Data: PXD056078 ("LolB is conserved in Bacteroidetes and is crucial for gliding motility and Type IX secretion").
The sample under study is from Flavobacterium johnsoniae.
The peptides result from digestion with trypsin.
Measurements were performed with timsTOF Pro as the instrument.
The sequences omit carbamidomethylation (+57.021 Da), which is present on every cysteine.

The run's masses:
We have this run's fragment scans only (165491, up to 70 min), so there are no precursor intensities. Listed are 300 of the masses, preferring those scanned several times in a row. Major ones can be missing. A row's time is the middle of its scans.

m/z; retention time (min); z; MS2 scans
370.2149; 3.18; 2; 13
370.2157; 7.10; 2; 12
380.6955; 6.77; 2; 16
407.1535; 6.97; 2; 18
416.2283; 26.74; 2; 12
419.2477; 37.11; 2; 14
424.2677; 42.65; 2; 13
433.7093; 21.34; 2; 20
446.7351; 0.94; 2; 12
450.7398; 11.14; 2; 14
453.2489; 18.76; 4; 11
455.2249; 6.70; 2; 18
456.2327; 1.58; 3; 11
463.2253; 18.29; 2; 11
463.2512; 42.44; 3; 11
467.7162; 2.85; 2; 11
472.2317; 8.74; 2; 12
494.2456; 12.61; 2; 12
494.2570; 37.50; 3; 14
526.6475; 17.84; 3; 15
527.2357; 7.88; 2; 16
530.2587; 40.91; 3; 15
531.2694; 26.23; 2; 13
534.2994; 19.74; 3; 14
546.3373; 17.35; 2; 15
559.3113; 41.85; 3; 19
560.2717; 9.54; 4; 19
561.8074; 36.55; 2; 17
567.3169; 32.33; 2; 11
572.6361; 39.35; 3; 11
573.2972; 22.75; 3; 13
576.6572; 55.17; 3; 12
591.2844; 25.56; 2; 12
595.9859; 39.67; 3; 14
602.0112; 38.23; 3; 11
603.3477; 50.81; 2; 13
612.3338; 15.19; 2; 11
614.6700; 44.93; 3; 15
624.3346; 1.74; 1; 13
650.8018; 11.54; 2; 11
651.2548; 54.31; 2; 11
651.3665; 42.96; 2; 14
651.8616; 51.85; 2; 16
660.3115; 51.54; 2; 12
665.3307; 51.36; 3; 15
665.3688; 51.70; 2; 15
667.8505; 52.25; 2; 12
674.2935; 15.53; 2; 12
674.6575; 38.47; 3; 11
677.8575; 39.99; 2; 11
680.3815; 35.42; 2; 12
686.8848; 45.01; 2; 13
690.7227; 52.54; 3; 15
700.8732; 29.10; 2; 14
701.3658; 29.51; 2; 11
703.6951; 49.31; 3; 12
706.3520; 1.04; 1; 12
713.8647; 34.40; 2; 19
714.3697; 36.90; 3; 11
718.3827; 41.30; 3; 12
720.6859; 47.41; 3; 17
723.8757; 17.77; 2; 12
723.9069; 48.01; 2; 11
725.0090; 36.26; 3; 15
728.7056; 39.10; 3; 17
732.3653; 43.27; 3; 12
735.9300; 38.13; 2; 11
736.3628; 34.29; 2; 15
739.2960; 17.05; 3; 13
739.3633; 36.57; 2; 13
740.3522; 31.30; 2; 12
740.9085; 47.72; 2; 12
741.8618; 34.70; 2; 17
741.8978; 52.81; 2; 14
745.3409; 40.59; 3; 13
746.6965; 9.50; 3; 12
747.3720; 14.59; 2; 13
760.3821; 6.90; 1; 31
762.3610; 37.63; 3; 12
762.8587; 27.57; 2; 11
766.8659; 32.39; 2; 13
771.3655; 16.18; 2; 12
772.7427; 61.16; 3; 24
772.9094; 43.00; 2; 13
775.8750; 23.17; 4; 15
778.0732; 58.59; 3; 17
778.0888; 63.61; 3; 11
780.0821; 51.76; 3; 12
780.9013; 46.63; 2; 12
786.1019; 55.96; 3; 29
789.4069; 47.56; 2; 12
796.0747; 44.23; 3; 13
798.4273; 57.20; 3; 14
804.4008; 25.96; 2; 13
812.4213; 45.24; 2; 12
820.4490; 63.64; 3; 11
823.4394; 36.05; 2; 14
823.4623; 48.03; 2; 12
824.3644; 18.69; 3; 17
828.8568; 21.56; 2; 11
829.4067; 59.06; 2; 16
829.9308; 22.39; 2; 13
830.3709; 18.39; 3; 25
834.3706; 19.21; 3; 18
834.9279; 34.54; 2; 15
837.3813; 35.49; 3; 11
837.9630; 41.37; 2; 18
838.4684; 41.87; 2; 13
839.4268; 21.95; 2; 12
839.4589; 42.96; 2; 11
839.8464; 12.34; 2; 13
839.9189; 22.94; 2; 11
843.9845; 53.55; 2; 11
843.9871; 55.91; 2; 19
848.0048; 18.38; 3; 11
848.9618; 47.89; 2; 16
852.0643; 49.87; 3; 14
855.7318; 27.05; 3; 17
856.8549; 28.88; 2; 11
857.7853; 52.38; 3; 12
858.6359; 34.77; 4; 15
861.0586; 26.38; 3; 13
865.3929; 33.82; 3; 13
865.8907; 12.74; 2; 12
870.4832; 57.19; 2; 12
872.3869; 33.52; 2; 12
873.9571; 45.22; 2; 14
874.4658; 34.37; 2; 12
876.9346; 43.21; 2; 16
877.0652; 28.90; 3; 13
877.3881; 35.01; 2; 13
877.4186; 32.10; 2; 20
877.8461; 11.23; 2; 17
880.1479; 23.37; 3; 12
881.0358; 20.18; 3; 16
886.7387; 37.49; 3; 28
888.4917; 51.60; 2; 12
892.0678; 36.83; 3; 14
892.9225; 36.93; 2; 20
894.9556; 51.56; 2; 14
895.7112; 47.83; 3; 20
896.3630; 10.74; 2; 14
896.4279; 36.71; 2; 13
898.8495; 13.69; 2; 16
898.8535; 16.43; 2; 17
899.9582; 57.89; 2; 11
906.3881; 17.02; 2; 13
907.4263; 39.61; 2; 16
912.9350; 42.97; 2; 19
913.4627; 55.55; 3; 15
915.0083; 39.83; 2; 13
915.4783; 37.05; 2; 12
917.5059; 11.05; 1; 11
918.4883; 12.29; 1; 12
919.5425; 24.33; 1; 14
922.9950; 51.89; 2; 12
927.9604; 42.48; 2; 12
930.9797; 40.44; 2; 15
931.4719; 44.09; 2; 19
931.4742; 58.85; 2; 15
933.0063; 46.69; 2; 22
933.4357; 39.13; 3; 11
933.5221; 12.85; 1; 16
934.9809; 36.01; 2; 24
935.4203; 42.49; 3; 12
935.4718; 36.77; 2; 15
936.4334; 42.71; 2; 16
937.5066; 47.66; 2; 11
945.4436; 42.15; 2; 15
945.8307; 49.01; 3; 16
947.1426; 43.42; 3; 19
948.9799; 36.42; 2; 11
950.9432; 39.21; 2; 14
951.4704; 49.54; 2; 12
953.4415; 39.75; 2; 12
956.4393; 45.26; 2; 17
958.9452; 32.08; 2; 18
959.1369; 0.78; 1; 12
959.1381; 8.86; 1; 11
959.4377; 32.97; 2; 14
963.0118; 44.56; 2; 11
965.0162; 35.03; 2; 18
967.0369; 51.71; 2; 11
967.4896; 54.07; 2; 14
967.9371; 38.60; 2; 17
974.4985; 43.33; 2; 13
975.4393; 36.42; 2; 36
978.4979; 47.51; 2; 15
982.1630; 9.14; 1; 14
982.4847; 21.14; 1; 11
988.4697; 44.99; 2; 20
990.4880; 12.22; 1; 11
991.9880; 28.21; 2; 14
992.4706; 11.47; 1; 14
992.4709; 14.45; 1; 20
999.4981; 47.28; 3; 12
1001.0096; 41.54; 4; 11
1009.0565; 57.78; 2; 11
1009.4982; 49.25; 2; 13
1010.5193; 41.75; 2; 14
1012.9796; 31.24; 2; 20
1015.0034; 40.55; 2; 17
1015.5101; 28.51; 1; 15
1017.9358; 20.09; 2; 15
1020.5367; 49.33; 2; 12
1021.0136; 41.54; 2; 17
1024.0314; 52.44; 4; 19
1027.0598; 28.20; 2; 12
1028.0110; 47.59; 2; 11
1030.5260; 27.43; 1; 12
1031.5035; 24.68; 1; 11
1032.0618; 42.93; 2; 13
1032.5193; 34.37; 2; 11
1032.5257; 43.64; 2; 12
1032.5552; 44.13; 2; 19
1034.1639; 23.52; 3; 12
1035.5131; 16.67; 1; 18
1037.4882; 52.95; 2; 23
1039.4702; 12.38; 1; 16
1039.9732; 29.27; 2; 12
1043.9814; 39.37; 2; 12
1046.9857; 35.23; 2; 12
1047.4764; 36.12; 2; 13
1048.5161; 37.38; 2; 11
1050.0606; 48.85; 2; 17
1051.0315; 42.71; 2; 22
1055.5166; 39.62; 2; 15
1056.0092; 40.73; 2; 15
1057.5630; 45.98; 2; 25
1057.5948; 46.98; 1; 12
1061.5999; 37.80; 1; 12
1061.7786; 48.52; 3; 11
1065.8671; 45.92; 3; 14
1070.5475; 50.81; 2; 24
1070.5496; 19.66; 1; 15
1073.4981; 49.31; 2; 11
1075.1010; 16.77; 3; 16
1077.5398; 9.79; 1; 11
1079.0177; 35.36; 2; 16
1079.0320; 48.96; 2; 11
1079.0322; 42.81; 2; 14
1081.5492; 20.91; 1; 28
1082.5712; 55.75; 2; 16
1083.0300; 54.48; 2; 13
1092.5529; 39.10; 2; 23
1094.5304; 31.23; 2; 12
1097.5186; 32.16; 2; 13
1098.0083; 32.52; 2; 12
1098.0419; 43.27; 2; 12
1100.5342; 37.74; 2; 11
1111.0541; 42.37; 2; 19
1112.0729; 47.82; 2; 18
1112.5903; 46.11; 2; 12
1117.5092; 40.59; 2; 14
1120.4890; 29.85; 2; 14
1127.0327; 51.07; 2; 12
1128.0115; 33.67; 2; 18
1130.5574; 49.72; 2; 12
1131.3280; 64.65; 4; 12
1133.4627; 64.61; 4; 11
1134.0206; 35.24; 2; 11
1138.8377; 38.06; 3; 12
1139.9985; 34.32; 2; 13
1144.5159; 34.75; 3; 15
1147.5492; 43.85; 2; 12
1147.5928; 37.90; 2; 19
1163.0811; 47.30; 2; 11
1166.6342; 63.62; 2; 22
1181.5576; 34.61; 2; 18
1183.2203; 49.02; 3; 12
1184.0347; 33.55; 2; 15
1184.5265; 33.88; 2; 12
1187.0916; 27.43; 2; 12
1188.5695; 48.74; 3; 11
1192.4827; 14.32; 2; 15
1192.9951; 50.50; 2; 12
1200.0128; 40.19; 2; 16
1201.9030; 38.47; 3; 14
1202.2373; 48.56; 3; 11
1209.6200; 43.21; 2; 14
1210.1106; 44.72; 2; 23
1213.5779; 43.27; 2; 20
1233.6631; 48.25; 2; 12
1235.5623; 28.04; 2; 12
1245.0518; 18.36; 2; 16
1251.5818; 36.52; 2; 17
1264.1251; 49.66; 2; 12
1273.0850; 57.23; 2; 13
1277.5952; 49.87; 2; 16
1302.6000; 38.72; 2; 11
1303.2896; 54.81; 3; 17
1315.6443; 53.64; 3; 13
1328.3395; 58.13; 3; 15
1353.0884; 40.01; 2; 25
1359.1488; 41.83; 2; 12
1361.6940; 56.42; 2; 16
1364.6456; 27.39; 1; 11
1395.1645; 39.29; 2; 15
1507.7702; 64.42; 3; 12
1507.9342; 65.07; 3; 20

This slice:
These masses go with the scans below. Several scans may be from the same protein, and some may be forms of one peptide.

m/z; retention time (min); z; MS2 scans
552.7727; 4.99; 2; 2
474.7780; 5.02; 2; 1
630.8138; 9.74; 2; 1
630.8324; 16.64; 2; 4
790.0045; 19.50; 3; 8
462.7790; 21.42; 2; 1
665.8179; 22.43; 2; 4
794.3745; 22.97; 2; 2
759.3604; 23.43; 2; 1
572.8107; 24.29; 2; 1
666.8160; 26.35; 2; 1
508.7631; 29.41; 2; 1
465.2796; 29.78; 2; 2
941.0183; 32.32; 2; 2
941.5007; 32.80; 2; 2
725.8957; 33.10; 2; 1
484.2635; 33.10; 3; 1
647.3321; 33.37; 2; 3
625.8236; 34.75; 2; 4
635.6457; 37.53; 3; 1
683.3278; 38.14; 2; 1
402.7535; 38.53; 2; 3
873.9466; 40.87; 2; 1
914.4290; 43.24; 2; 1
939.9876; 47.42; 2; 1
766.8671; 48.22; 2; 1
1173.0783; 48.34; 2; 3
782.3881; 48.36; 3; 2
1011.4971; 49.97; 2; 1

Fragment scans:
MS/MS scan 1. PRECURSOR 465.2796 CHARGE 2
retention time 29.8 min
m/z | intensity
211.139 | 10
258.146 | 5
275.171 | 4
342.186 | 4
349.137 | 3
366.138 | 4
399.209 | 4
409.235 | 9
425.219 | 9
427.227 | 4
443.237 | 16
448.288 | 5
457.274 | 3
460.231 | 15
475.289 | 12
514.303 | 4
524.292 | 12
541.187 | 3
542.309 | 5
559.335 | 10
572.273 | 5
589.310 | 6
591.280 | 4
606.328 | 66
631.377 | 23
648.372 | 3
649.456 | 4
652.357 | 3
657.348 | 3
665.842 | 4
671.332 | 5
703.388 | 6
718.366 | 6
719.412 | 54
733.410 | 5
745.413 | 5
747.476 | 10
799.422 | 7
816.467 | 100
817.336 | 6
Fragment annotation: 275.17 y2 +QK; 475.29 y4 +TV; 606.33 y5 +M; 719.41 y6 +L; 816.47 y7 +P; 258.15 y2-NH3; 457.27 y4-H2O; 342.19 internal-PLM
Proposed sequence: IPLMTVQK, probability 0.99
Source protein: Glutamine synthetase (SAMN05444388_10591, A0A1M7BU56)

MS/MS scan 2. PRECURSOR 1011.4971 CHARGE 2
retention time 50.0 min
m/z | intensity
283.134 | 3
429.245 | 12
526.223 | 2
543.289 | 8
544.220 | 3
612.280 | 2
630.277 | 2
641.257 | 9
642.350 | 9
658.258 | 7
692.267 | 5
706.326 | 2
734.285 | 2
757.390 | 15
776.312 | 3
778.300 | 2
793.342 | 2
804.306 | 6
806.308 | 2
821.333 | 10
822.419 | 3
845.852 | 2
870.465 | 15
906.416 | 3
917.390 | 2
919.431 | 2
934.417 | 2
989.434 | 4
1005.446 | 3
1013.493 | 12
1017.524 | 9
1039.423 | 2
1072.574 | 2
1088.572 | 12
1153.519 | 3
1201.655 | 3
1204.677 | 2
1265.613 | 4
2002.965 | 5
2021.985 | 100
Fragment annotation: 429.25 y4; 543.29 y5 +N; 642.35 y6 +V; 757.39 y7 +D; 870.47 y8 +L; 1017.52 y9 +F; 1088.57 y10 +A; 1201.66 y11 +L; 919.43 y16(2+); 544.22 b5; 658.26 b6 +N; 821.33 b7 +Y; 934.42 b8 +L; 1005.45 b9 +A; 1265.61 b11 +FL; 526.22 b5-H2O; 804.31 b7-NH3; 917.39 b8-NH3; 906.42 a8; 2021.99 prec
Proposed sequence: IAEDDNYLAFLDVNPNAK, probability 0.99
Source protein: Histidine triad (HIT) family protein (SAMN05444388_101339, A0A1M6R7D0)

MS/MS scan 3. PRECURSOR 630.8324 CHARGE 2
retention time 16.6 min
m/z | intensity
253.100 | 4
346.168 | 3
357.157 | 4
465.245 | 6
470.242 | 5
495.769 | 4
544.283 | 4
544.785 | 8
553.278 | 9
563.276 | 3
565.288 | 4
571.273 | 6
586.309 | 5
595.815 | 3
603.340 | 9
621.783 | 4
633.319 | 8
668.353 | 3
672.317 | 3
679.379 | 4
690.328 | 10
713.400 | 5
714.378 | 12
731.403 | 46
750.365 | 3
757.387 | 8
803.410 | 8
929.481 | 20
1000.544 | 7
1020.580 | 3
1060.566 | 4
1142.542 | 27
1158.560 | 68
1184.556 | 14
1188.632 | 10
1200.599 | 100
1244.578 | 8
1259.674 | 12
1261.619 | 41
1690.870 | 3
Fragment annotation: no ion series assigned
Proposed sequence: not identified

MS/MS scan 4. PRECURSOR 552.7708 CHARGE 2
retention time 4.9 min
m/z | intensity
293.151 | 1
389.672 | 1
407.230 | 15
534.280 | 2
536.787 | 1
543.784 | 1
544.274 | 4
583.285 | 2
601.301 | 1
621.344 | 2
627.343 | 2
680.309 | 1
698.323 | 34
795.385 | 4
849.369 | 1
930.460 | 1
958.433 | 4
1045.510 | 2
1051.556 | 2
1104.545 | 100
Fragment annotation: 407.23 y3 +PYK; 583.29 b6; 698.32 b7 +D; 795.39 b8 +P; 958.43 b9 +Y; 293.15 y2-NH3; 680.31 b7-H2O; 389.67 b8-NH3(2+); 1104.55 prec
Proposed sequence: RPASNGDPYK, probability 0.90
Source protein: Glutamine synthetase (SAMN05444388_10591, A0A1M7BU56)

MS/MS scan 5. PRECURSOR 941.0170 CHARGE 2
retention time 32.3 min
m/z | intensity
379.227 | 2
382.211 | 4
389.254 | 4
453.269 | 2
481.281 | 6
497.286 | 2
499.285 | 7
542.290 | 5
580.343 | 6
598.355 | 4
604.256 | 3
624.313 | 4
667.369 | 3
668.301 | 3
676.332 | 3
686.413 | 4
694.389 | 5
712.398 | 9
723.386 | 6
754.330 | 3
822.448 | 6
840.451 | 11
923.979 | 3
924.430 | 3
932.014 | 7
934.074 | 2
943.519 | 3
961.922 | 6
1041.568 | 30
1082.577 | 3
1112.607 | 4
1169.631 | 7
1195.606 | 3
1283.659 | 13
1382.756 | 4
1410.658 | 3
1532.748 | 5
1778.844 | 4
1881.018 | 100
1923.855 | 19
Fragment annotation: 389.25 y3 +TIR; 686.41 y6 +PTV; 1041.57 y10; 1112.61 y11 +A; 1169.63 y12 +G; 1283.66 y13 +N; 1382.76 y14 +V; 499.29 b6; 598.36 b7 +V; 712.40 b8 +N; 840.45 b10 +GA; 1195.61 b14; 382.21 b5-H2O; 481.28 b6-H2O; 580.34 b7-H2O; 694.39 b8-H2O; 822.45 b10-H2O; 932.01 prec-H2O(2+); 1881.02 prec
Proposed sequence: AAGVTVVNGAPGSNPTVTIR, probability 0.90
Source protein: TonB-linked outer membrane protein, SusC/RagA family (SAMN05444388_11728, A0A1M5VF23)

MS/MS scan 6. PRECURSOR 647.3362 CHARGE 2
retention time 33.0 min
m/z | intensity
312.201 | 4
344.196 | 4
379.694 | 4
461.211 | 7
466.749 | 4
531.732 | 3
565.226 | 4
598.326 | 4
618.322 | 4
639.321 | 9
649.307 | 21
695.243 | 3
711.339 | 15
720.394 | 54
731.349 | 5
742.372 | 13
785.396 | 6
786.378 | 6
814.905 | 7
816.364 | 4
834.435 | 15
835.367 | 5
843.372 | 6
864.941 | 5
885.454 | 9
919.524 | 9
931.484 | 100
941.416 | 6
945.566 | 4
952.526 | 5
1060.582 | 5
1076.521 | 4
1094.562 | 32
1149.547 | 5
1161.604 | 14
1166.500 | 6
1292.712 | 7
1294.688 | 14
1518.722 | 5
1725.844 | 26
Fragment annotation: no ion series assigned
Proposed sequence: unidentified

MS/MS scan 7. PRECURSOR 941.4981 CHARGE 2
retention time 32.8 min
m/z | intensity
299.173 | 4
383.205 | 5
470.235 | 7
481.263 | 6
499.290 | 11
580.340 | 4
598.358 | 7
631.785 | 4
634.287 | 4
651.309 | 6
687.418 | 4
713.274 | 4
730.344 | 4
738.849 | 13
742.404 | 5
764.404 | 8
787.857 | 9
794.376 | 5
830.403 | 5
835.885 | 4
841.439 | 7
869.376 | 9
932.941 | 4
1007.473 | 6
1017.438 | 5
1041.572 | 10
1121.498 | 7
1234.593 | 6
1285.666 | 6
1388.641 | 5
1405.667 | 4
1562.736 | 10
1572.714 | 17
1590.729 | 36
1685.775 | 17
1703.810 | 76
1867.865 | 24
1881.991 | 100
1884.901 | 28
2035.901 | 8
Fragment annotation: 1041.57 y10; 299.17 b4; 499.29 b6 +TV; 598.36 b7 +V; 841.44 b10 +N[Deamidated]GA
Proposed sequence: AAGVTVVN[Deamidated]GAPGSNPTVTIR, probability 0.45; else something else, probability 0.55
Source protein: TonB-linked outer membrane protein, SusC/RagA family (SAMN05444388_11728, A0A1M5VF23), if the peptide is right

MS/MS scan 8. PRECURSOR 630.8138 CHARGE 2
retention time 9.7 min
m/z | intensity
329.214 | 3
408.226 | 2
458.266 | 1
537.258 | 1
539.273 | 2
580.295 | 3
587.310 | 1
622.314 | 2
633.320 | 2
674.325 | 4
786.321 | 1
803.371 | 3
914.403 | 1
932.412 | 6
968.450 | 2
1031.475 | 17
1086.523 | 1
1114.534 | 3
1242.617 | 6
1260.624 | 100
Fragment annotation: 408.23 y3 +NFK; 537.26 y4 +E; 674.33 y5 +H; 803.37 y6 +E; 932.41 y7 +E; 1031.48 y8 +V; 580.30 y9(2+) +K; 329.21 b3 +TKV; 458.27 b4 +E; 587.31 b5 +E; 1114.53 b9; 914.40 y7-H2O; 1086.52 a9; 1260.62 prec
Proposed sequence: TKVEEHENFK, probability 0.99
Source protein: Glutamine synthetase (SAMN05444388_10591, A0A1M7BU56)

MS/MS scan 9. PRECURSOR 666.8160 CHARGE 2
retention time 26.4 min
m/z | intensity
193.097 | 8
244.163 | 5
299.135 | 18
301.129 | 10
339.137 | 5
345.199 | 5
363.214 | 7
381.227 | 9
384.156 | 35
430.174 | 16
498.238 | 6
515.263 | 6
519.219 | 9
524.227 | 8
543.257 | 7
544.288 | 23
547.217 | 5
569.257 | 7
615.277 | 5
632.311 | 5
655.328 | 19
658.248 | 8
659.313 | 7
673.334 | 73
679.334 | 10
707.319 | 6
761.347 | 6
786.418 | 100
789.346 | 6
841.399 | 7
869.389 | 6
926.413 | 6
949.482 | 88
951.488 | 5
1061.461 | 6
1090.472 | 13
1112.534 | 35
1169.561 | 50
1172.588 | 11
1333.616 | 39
Fragment annotation: 244.16 y2 +PK; 381.23 y3 +H; 544.29 y4 +Y; 673.33 y5 +E; 786.42 y6 +I; 949.48 y7 +Y; 1112.53 y8 +Y; 1169.56 y9 +G; 384.16 b3 +YGY; 547.22 b4 +Y; 789.35 b6 +IE; 363.21 y3-H2O; 655.33 y5-H2O; 193.10 a2; 761.35 a6; 301.13 internal-YH; 430.17 internal-EYH; 543.26 internal-IEYH; 569.26 internal-YYIE
Proposed sequence: YGYYIEYHPK, probability 0.99
Source protein: Glutamine synthetase (SAMN05444388_10591, A0A1M7BU56)

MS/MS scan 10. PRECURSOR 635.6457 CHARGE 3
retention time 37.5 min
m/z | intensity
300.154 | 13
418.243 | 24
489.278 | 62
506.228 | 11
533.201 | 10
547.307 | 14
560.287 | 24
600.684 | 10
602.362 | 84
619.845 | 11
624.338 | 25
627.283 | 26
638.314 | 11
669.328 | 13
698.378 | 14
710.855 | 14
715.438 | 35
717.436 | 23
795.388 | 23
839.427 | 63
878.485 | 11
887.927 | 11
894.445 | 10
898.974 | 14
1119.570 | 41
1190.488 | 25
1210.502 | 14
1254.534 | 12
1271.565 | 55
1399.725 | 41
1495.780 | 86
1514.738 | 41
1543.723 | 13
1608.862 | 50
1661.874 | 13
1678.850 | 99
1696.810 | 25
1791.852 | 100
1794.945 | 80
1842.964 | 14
Fragment annotation: 418.24 y4; 489.28 y5 +A; 602.36 y6 +L; 715.44 y7 +L; 1399.73 y12; 1514.74 y13 +D; 1791.85 y15 +NY; 506.23 b4; 1190.49 b9; 887.93 y15-NH3(2+)
Proposed sequence: INYDYDDKYLLAVSGR, probability 0.90
Source protein: TonB-linked outer membrane protein, SusC/RagA family (SAMN05444388_11728, A0A1M5VF23)

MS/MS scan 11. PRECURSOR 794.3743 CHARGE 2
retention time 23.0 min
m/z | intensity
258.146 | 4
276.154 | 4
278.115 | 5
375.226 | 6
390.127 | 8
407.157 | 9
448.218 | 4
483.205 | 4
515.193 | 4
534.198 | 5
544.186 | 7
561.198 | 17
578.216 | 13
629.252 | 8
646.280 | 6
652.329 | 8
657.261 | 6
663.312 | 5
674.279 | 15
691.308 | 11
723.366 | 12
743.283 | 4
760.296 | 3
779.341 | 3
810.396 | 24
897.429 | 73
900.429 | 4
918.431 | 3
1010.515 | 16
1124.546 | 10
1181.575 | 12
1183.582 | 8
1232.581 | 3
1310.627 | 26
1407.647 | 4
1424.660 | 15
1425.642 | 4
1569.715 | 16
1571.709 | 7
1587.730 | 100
Fragment annotation: 276.15 y2 +EK; 375.23 y3 +V; 652.33 y5 +NY; 723.37 y6 +A; 810.40 y7 +S; 897.43 y8 +S; 1010.52 y9 +L; 1124.55 y10 +N; 1181.58 y11 +G; 1310.63 y12 +E; 1424.66 y13 +N; 278.12 b2 +YN; 407.16 b3 +E; 578.22 b5 +GN; 691.31 b6 +L; 258.15 y2-H2O; 1407.65 y13-NH3; 390.13 b3-NH3; 561.20 b5-NH3; 674.28 b6-NH3; 663.31 a6; 1587.73 prec; 448.22 internal-ANYV
Proposed sequence: YNEGNLSSANYVEK, probability 0.99
Source protein: TonB-linked outer membrane protein, SusC/RagA family (SAMN05444388_11728, A0A1M5VF23)

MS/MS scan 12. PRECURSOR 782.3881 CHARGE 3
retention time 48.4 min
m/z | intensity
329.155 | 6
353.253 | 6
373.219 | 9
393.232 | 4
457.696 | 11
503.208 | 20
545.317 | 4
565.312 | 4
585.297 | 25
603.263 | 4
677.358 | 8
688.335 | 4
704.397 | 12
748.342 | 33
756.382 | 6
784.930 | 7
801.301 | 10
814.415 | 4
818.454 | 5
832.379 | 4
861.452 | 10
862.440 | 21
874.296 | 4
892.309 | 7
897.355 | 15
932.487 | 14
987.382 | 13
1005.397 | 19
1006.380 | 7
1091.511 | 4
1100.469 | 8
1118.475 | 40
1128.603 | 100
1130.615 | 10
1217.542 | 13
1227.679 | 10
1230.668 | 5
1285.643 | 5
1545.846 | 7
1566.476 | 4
Fragment annotation: 373.22 y3 +PTR; 585.30 y5 +PD; 861.45 y7 +IY; 932.49 y8 +A; 1128.60 y10 +PV; 1227.68 y11 +V; 892.31 b9; 1005.40 b10 +L; 1118.48 b11 +L; 1217.54 b12 +V; 874.30 b9-H2O; 987.38 b10-H2O; 1100.47 b11-H2O
Proposed sequence: QAEGGSSDCLLVPVAIYPDPTR, probability 0.90
Source protein: Glutamine synthetase (SAMN05444388_10591, A0A1M7BU56)

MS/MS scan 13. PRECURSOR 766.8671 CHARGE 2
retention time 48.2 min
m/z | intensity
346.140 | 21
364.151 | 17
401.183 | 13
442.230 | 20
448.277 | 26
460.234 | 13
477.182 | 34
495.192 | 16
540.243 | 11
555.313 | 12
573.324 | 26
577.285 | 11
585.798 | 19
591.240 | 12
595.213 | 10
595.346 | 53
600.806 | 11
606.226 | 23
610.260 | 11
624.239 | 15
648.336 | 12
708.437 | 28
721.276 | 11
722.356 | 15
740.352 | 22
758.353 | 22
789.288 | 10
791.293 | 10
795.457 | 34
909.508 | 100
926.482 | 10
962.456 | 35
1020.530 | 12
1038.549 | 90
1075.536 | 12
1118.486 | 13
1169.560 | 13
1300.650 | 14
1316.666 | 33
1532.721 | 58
Fragment annotation: 448.28 y4; 595.35 y5 +F; 708.44 y6 +I; 795.46 y7 +S; 909.51 y8 +N; 1038.55 y9 +E; 1316.67 y11 +FM; 364.15 b3 +ESF; 495.19 b4 +M; 624.24 b5 +E; 1020.53 y9-H2O; 346.14 b3-H2O; 477.18 b4-H2O; 606.23 b5-H2O; 758.35 prec-NH3(2+)
Proposed sequence: ESFMENSIFSTLK, probability 0.99
Source protein: TonB-linked outer membrane protein, SusC/RagA family (SAMN05444388_11728, A0A1M5VF23)

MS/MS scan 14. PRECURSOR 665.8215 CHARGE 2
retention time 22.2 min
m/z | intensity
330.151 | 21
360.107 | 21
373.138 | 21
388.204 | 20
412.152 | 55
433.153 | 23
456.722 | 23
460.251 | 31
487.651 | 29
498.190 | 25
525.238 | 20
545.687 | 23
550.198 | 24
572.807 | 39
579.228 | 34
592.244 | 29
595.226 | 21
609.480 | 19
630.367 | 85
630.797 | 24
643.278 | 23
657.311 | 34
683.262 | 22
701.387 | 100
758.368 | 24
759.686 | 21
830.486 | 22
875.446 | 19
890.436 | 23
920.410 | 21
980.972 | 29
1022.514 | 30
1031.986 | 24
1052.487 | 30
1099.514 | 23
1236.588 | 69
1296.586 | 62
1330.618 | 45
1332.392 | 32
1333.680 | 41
Fragment annotation: 460.25 y4; 630.37 y6 +GI; 701.39 y7 +A; 1099.51 b12; 412.15 b5-NH3; 683.26 b8-H2O; 657.31 prec-NH3(2+)
Proposed sequence: ADGNANSAGIDLGR, probability 0.90
Source protein: TonB-linked outer membrane protein, SusC/RagA family (SAMN05444388_11728, A0A1M5VF23)

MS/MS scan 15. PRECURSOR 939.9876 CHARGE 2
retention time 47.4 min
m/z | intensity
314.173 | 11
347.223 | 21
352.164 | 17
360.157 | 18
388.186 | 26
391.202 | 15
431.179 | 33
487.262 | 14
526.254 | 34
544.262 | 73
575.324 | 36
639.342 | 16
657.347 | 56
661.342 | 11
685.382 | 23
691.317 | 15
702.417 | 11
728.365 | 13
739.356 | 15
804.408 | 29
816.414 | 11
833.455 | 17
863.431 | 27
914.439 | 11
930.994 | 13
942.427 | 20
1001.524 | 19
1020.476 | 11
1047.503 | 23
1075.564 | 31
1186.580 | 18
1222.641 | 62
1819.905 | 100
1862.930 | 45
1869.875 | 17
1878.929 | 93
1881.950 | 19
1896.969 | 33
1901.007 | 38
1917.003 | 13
Fragment annotation: 702.42 y6; 833.46 y7 +M; 1075.56 y9 +NQ; 1222.64 y10 +F; 431.18 b4; 544.26 b5 +L; 657.35 b6 +L; 804.41 b7 +F; 685.38 y6-NH3; 526.25 b5-H2O; 639.34 b6-H2O; 930.99 prec-H2O(2+); 314.17 internal-EAL
Proposed sequence: TEEALLFNQMQLNSLK, probability 0.90
Source protein: Histidine kinase (SAMN05444388_10737, A0A1M5QHN7)

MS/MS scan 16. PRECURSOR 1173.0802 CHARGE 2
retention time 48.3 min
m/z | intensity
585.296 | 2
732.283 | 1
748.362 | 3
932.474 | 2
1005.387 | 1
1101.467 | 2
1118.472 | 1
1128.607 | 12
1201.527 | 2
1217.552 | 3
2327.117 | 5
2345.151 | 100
Same neutral mass as scan 12, at another charge and at about the same time. The peaks in common include scan 12's b10, b11, b12, y5, y8 and y10.
Fragment annotation: 585.30 y5; 748.36 y6 +Y; 932.47 y8 +AI; 1128.61 y10 +PV; 732.28 b8; 1005.39 b10 +CL; 1118.47 b11 +L; 1217.55 b12 +V; 1101.47 b11-NH3; 2345.15 prec
Proposed sequence: QAEGGSSDCLLVPVAIYPDPTR, probability 0.90
Source protein: Glutamine synthetase (SAMN05444388_10591, A0A1M7BU56)

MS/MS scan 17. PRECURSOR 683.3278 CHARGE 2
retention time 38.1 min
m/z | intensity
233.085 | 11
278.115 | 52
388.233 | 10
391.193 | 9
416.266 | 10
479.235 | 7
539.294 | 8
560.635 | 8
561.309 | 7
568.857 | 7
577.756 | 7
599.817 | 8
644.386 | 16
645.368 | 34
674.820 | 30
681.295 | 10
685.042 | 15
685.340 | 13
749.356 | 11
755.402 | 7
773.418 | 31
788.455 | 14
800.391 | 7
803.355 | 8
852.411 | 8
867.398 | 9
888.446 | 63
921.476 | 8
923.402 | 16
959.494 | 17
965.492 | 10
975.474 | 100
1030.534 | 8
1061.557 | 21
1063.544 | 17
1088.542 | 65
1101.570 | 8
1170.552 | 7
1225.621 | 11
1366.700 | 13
Fragment annotation: 416.27 y3 +QLR; 773.42 y6 +EID; 888.45 y7 +D; 975.47 y8 +S; 1088.54 y9 +I; 278.12 b2 +YN; 391.19 b3 +I; 755.40 y6-H2O; 479.24 y8-H2O(2+); 674.82 prec-NH3(2+)
Proposed sequence: YNISDEIDQLR, probability 0.90
Source protein: TonB-linked outer membrane protein, SusC/RagA family (SAMN05444388_11728, A0A1M5VF23)

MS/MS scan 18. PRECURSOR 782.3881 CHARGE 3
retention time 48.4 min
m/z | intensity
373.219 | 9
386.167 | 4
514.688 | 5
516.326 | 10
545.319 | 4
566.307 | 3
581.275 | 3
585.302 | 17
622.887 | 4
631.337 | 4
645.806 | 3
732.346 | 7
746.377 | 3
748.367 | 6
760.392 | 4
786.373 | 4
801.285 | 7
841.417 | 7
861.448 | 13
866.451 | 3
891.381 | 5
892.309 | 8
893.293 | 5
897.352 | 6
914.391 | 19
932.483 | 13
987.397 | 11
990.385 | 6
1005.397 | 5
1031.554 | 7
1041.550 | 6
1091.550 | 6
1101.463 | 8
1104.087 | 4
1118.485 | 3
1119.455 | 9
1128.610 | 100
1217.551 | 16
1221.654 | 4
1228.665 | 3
The same precursor as scan 12 and at about the same time. Recurring here: scan 12's b10, b11, b12, y3, y5, y7, y8 and y10.
Fragment annotation: 373.22 y3 +PTR; 585.30 y5 +PD; 748.37 y6 +Y; 861.45 y7 +I; 932.48 y8 +A; 1031.55 y9 +V; 1128.61 y10 +P; 386.17 b4; 892.31 b9; 1005.40 b10 +L; 1118.49 b11 +L; 1217.55 b12 +V; 987.40 b10-H2O; 1101.46 b11-NH3
Proposed sequence: QAEGGSSDCLLVPVAIYPDPTR, probability 0.99
Source protein: Glutamine synthetase (SAMN05444388_10591, A0A1M7BU56)

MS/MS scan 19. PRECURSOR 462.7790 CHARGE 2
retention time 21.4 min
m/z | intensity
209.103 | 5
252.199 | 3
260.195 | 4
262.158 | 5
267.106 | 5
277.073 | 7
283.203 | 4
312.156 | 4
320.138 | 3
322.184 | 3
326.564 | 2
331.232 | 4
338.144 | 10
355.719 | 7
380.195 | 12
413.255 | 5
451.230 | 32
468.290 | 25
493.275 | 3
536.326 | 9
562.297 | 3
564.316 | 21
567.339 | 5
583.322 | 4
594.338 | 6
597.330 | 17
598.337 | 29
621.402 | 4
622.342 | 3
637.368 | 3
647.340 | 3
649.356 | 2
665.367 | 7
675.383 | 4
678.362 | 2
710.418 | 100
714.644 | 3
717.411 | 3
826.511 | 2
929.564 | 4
Fragment annotation: 260.20 y2 +IK; 331.23 y3 +A; 468.29 y4 +H; 597.33 y5 +E; 710.42 y6 +L; 355.72 y6(2+); 665.37 b6; 647.34 b6-H2O; 209.10 internal-HA; 267.11 internal-EH; 322.18 internal-HAI; 338.14 internal-EHA; 451.23 internal-LEHA; 493.28 internal-LLEH
Proposed sequence: TLLEHAIK, probability 0.99
Source protein: TonB-linked outer membrane protein, SusC/RagA family (SAMN05444388_11728, A0A1M5VF23)

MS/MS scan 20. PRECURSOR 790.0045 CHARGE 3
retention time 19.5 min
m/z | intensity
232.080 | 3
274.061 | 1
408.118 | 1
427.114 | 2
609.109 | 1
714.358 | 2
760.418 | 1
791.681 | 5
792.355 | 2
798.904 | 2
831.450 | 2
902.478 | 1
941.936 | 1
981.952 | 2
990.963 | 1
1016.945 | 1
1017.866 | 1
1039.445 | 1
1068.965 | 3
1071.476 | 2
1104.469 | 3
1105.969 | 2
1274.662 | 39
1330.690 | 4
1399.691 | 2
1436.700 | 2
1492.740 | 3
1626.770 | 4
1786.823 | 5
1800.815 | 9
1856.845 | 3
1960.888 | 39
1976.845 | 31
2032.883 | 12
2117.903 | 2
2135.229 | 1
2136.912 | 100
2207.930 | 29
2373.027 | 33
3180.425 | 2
Fragment annotation: no ion series assigned
Proposed sequence: not identified

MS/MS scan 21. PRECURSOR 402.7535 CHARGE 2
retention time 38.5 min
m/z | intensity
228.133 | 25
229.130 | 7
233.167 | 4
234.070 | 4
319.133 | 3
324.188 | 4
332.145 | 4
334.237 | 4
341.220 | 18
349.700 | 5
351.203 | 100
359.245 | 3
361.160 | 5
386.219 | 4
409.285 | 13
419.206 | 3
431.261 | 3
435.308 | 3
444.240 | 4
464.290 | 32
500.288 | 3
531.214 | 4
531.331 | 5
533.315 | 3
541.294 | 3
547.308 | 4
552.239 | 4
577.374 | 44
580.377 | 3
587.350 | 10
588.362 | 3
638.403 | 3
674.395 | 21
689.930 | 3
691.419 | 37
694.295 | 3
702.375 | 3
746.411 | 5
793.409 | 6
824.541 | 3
Fragment annotation: 351.20 y3 +FGK; 464.29 y4 +I; 577.37 y5 +L; 691.42 y6 +N; 228.13 b2 +LN; 341.22 b3 +L; 674.40 y6-NH3; 324.19 b3-NH3
Proposed sequence: LNLIFGK, probability 0.98
Source protein: Histidine kinase (SAMN05444388_10737, A0A1M5QHN7)

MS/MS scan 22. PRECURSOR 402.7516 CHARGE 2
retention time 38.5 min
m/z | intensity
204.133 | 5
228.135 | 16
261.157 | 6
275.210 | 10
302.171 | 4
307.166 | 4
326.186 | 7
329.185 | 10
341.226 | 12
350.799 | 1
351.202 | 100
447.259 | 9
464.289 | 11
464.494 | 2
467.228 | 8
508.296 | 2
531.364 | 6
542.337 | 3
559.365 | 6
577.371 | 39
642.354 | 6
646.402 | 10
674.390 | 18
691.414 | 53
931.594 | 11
Same precursor as scan 21 and at about the same time. Shared peaks include scan 21's b2, y3, y4, y5 and y6.
Fragment annotation: 204.13 y2 +GK; 351.20 y3 +F; 464.29 y4 +I; 577.37 y5 +L; 691.41 y6 +N; 228.14 b2 +LN; 447.26 y4-NH3; 674.39 y6-NH3
Proposed sequence: LNLIFGK, probability 0.99
Source protein: Histidine kinase (SAMN05444388_10737, A0A1M5QHN7)

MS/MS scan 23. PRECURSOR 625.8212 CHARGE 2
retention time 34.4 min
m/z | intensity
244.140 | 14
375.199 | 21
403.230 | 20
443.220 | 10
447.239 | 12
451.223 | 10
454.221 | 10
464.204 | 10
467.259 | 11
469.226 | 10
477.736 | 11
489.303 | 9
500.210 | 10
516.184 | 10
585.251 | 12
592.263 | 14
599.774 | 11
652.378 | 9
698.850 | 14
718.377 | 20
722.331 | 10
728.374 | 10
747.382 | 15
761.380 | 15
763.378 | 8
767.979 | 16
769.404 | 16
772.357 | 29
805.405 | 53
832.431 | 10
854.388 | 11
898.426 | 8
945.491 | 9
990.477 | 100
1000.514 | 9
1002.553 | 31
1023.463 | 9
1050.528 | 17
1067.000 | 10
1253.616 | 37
Fragment annotation: 403.23 y3 +LDR; 718.38 y6 +TDV; 805.41 y7 +S; 990.48 y9 +NA; 375.20 b3 +LFN
Proposed sequence: LFNASTDVLDR, probability 0.99
Source protein: TonB-linked outer membrane protein, SusC/RagA family (SAMN05444388_11728, A0A1M5VF23)

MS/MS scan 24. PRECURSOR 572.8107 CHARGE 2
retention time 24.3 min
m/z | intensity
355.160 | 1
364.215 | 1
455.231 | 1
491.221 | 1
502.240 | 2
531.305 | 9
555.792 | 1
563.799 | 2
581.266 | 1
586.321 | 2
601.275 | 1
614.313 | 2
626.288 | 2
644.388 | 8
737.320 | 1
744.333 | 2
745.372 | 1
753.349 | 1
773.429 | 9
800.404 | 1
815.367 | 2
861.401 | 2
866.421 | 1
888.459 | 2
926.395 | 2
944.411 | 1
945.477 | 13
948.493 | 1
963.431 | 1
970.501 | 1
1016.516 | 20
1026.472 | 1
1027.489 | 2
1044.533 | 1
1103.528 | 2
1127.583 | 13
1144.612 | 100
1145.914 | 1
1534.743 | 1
Fragment annotation: 531.31 y4; 644.39 y5 +I; 773.43 y6 +E; 888.46 y7 +D; 945.48 y8 +G; 1016.52 y9 +A; 614.31 b6; 800.40 b7 +W; 970.50 b9 +VA; 355.16 b4-NH3; 586.32 a6; 563.80 prec-H2O(2+); 1144.61 prec
Proposed sequence: KAGDEIWVAR, probability 0.99
Source protein: Glutamine synthetase (SAMN05444388_10591, A0A1M7BU56)

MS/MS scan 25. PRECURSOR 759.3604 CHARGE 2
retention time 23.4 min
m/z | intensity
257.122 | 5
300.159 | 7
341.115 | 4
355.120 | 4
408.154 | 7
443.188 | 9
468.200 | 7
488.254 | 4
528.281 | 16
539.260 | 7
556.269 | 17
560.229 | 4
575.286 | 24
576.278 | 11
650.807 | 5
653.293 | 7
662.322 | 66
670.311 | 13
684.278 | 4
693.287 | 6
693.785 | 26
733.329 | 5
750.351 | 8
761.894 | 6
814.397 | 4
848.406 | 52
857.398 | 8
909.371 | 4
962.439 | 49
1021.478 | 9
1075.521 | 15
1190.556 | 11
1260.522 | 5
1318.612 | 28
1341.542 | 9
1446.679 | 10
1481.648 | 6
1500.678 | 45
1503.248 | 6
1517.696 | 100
Fragment annotation: 488.25 y4; 575.29 y5 +S; 662.32 y6 +S; 848.41 y7 +W; 962.44 y8 +N; 1075.52 y9 +I; 1190.56 y10 +D; 1318.61 y12 +GA; 1446.68 y13 +Q; 257.12 b3 +AQG; 443.19 b5 +AD; 556.27 b6 +I; 670.31 b7 +N; 650.81 y12-H2O(2+); 653.29 b7-NH3; 750.35 prec-H2O(2+); 1517.70 prec
Proposed sequence: AQGADINWSSANQR, probability 0.99
Source protein: TonB-linked outer membrane protein, SusC/RagA family (SAMN05444388_11728, A0A1M5VF23)

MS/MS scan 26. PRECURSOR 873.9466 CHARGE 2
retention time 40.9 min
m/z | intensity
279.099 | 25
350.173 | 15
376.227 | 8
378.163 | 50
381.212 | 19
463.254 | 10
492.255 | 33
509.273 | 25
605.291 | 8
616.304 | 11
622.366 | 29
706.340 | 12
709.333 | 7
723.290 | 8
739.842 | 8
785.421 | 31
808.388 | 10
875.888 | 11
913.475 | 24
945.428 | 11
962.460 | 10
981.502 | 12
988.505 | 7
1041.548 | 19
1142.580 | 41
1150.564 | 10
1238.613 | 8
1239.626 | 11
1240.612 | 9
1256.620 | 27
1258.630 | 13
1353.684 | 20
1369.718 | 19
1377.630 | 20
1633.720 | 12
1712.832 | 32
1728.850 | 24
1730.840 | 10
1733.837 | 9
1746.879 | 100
Fragment annotation: 381.21 y3 +YAK; 509.27 y4 +Q; 622.37 y5 +L; 785.42 y6 +Y; 913.48 y7 +Q; 1041.55 y8 +Q; 1142.58 y9 +T; 1256.62 y10 +N; 1369.72 y11 +L; 279.10 b2 +YD; 378.16 b3 +V; 605.29 b5 +LN; 706.34 b6 +T; 962.46 b8 +QQ; 1238.61 b10 +YL; 492.26 y4-NH3; 945.43 b8-NH3; 350.17 a3; 1746.88 prec; 1239.63 b10 iso1
Proposed sequence: YDVLNTQQYLQYAK, probability 0.99
Source protein: TonB-linked outer membrane protein, SusC/RagA family (SAMN05444388_11728, A0A1M5VF23)

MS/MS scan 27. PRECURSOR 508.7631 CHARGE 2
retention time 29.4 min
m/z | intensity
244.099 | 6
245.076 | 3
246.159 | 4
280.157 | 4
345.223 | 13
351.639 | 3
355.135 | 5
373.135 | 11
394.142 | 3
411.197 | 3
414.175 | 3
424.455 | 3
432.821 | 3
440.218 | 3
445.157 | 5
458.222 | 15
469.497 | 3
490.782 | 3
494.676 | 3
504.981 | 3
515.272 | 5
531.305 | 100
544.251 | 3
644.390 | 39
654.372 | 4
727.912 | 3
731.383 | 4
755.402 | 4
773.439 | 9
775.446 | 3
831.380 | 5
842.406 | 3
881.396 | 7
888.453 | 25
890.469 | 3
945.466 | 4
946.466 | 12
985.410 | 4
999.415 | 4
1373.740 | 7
Compared with scan 24, this peptide measures about 128.10 Da lighter. Shared peaks include that scan's y4, y5, y6, y7 and y8. Shifted by that mass: that scan's b9 to 842.41 (b8 here).
Fragment annotation: 246.16 y2 +AR; 345.22 y3 +V; 531.31 y4 +W; 644.39 y5 +I; 773.44 y6 +E; 888.45 y7 +D; 945.47 y8 +G; 373.14 b4; 842.41 b8; 245.08 internal-DE
Proposed sequence: AGDEIWVAR, probability 0.99
Source protein: Glutamine synthetase (SAMN05444388_10591, A0A1M7BU56)

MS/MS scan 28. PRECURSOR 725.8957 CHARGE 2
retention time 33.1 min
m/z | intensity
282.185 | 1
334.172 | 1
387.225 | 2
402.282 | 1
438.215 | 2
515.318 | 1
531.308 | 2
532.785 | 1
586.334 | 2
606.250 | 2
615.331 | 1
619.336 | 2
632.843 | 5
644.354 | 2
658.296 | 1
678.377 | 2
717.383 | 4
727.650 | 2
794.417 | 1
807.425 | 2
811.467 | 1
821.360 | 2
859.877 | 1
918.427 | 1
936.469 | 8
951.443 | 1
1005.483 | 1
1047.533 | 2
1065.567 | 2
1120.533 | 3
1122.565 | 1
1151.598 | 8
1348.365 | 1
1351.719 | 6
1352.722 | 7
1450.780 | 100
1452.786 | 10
Fragment annotation: 531.31 y5; 678.38 y6 +F; 807.43 y7 +E; 936.47 y8 +E; 532.79 y9(2+) +K; 1151.60 y10 +S; 632.84 y11(2+) +L; 1351.72 y12 +S; 387.23 b4; 515.32 b5 +K; 644.35 b6 +E; 1120.53 b10; 1047.53 y9-NH3; 282.19 b3-H2O; 717.38 prec-NH3(2+); 1450.78 prec; 1352.72 y12 iso1
Proposed sequence: VSLSKEEFEALAK, probability 0.99
Source protein: Histidine triad (HIT) family protein (SAMN05444388_101339, A0A1M6R7D0)

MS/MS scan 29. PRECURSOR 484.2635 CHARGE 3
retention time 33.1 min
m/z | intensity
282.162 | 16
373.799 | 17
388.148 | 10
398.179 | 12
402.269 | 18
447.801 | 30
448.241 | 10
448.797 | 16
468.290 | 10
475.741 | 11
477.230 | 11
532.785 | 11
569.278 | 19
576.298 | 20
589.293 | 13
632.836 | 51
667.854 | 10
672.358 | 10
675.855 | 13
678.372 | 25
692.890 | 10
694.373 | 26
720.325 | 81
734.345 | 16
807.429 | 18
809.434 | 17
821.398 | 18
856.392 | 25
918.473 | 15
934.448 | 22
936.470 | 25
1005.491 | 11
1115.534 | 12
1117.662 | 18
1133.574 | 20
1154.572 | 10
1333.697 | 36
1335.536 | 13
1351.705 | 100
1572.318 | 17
Same neutral mass as scan 28, at another charge and at about the same time. Shared peaks include scan 28's y6, y7, y8, y9(2+), y11(2+) and y12.
Fragment annotation: 402.27 y4; 678.37 y6 +FE; 807.43 y7 +E; 936.47 y8 +E; 532.79 y9(2+) +K; 576.30 y10(2+) +S; 632.84 y11(2+) +L; 1351.71 y12 +S; 918.47 y8-H2O; 1133.57 y10-H2O; 1333.70 y12-H2O; 667.85 y12-NH3(2+)
Proposed sequence: VSLSKEEFEALAK, probability 0.99
Source protein: Histidine triad (HIT) family protein (SAMN05444388_101339, A0A1M6R7D0)

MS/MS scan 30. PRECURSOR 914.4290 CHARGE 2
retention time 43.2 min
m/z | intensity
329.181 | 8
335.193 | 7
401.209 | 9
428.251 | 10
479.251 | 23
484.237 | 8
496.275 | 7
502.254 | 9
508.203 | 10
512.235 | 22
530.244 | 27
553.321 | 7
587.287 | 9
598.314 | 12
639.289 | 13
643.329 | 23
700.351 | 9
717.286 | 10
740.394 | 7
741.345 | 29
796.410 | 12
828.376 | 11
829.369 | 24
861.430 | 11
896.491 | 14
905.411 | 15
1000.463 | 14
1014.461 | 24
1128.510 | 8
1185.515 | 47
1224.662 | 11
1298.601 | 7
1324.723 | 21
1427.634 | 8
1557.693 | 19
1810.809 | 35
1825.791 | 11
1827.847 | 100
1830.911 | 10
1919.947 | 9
Fragment annotation: 335.19 y3 +STK; 479.25 y5 +GS; 741.35 y7 +FD; 828.38 y8 +S; 1014.46 y9 +W; 1128.51 y10 +N; 1185.52 y11 +G; 1298.60 y12 +L; 1427.63 y13 +E; 401.21 b4; 530.24 b5 +E; 643.33 b6 +L; 700.35 b7 +G; 1000.46 b9 +NW; 512.24 b5-H2O; 502.25 a5; 905.41 prec-H2O(2+); 1827.85 prec
Proposed sequence: GTLEELGNWSFDGSSTK, probability 0.99
Source protein: Glutamine synthetase (SAMN05444388_10591, A0A1M7BU56)

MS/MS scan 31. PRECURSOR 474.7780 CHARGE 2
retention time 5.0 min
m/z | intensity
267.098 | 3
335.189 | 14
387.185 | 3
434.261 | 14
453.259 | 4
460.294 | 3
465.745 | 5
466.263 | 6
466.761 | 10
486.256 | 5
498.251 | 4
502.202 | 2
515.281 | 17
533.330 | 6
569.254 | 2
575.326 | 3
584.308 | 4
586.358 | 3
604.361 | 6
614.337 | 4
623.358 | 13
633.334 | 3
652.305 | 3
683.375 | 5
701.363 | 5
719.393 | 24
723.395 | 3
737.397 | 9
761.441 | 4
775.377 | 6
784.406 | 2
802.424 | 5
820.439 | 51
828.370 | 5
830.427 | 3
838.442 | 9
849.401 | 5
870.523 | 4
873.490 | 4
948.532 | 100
Fragment annotation: 335.19 y3 +STK; 434.26 y4 +V; 533.33 y5 +V; 604.36 y6 +A; 719.39 y7 +D; 820.44 y8 +T; 515.28 b5; 802.42 b8 +VST; 586.36 y6-H2O; 498.25 b5-NH3; 683.38 b7-H2O; 784.41 b8-H2O; 466.26 prec-NH3(2+); 948.53 prec; 387.19 internal-TDAV
Proposed sequence: KTDAVVSTK, probability 0.90
Source protein: Histidine kinase (SAMN05444388_10737, A0A1M5QHN7)

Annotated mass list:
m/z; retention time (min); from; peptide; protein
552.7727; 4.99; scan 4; RPASNGDPYK; Glutamine synthetase (A0A1M7BU56)
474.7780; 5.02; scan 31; KTDAVVSTK; Histidine kinase (A0A1M5QHN7)
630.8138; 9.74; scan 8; TKVEEHENFK; Glutamine synthetase (A0A1M7BU56)
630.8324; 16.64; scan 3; no label; -
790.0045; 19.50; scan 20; no label; -
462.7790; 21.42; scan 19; TLLEHAIK; TonB-linked outer membrane protein, SusC/RagA family (A0A1M5VF23)
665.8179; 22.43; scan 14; ADGNANSAGIDLGR; TonB-linked outer membrane protein, SusC/RagA family (A0A1M5VF23)
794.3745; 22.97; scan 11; YNEGNLSSANYVEK; TonB-linked outer membrane protein, SusC/RagA family (A0A1M5VF23)
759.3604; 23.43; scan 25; AQGADINWSSANQR; TonB-linked outer membrane protein, SusC/RagA family (A0A1M5VF23)
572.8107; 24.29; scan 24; KAGDEIWVAR; Glutamine synthetase (A0A1M7BU56)
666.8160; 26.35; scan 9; YGYYIEYHPK; Glutamine synthetase (A0A1M7BU56)
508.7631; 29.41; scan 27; AGDEIWVAR; Glutamine synthetase (A0A1M7BU56)
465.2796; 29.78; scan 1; IPLMTVQK; Glutamine synthetase (A0A1M7BU56)
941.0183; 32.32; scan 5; AAGVTVVNGAPGSNPTVTIR; TonB-linked outer membrane protein, SusC/RagA family (A0A1M5VF23)
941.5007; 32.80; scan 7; AAGVTVVN[Deamidated]GAPGSNPTVTIR (only a guess); TonB-linked outer membrane protein, SusC/RagA family (A0A1M5VF23), if the peptide is right
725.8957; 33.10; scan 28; VSLSKEEFEALAK; Histidine triad (HIT) family protein (A0A1M6R7D0)
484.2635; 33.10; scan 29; VSLSKEEFEALAK; Histidine triad (HIT) family protein (A0A1M6R7D0)
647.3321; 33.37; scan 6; no label; -
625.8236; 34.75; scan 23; LFNASTDVLDR; TonB-linked outer membrane protein, SusC/RagA family (A0A1M5VF23)
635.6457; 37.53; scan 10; INYDYDDKYLLAVSGR; TonB-linked outer membrane protein, SusC/RagA family (A0A1M5VF23)
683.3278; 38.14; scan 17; YNISDEIDQLR; TonB-linked outer membrane protein, SusC/RagA family (A0A1M5VF23)
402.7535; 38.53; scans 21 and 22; LNLIFGK; Histidine kinase (A0A1M5QHN7)
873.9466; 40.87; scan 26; YDVLNTQQYLQYAK; TonB-linked outer membrane protein, SusC/RagA family (A0A1M5VF23)
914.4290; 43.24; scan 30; GTLEELGNWSFDGSSTK; Glutamine synthetase (A0A1M7BU56)
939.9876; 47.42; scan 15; TEEALLFNQMQLNSLK; Histidine kinase (A0A1M5QHN7)
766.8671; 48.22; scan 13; ESFMENSIFSTLK; TonB-linked outer membrane protein, SusC/RagA family (A0A1M5VF23)
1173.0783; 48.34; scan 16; QAEGGSSDCLLVPVAIYPDPTR; Glutamine synthetase (A0A1M7BU56)
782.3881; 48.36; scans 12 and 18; QAEGGSSDCLLVPVAIYPDPTR; Glutamine synthetase (A0A1M7BU56)
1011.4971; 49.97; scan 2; IAEDDNYLAFLDVNPNAK; Histidine triad (HIT) family protein (A0A1M6R7D0)

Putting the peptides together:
- Scans 1, 4, 8, 9, 12, 16, 18, 24, 27 and 30: 8 peptides of Glutamine synthetase (SAMN05444388_10591, A0A1M7BU56). These scans cover residues 24-72, 190-199, 209-218, 299-306 and 316-325 of its 338 residues.
- Scans 2, 28 and 29: 2 peptides of Histidine triad (HIT) family protein (SAMN05444388_101339, A0A1M6R7D0). These scans cover residues 18-35 and 111-123 of its 129 residues.
- Scans 5, 10, 11, 13, 14, 17, 19, 23, 25 and 26: 10 peptides of TonB-linked outer membrane protein, SusC/RagA family (SAMN05444388_11728, A0A1M5VF23). These scans cover residues 146-165, 248-261, 364-371, 516-540, 548-563, 591-603, 877-887, 905-918 and 974-987 of its 1002 residues. Scan 7 may belong here too.
- Scans 15, 21, 22 and 31: 3 peptides of Histidine kinase (SAMN05444388_10737, A0A1M5QHN7). These scans cover residues 145-160, 296-304 and 314-320 of its 349 residues.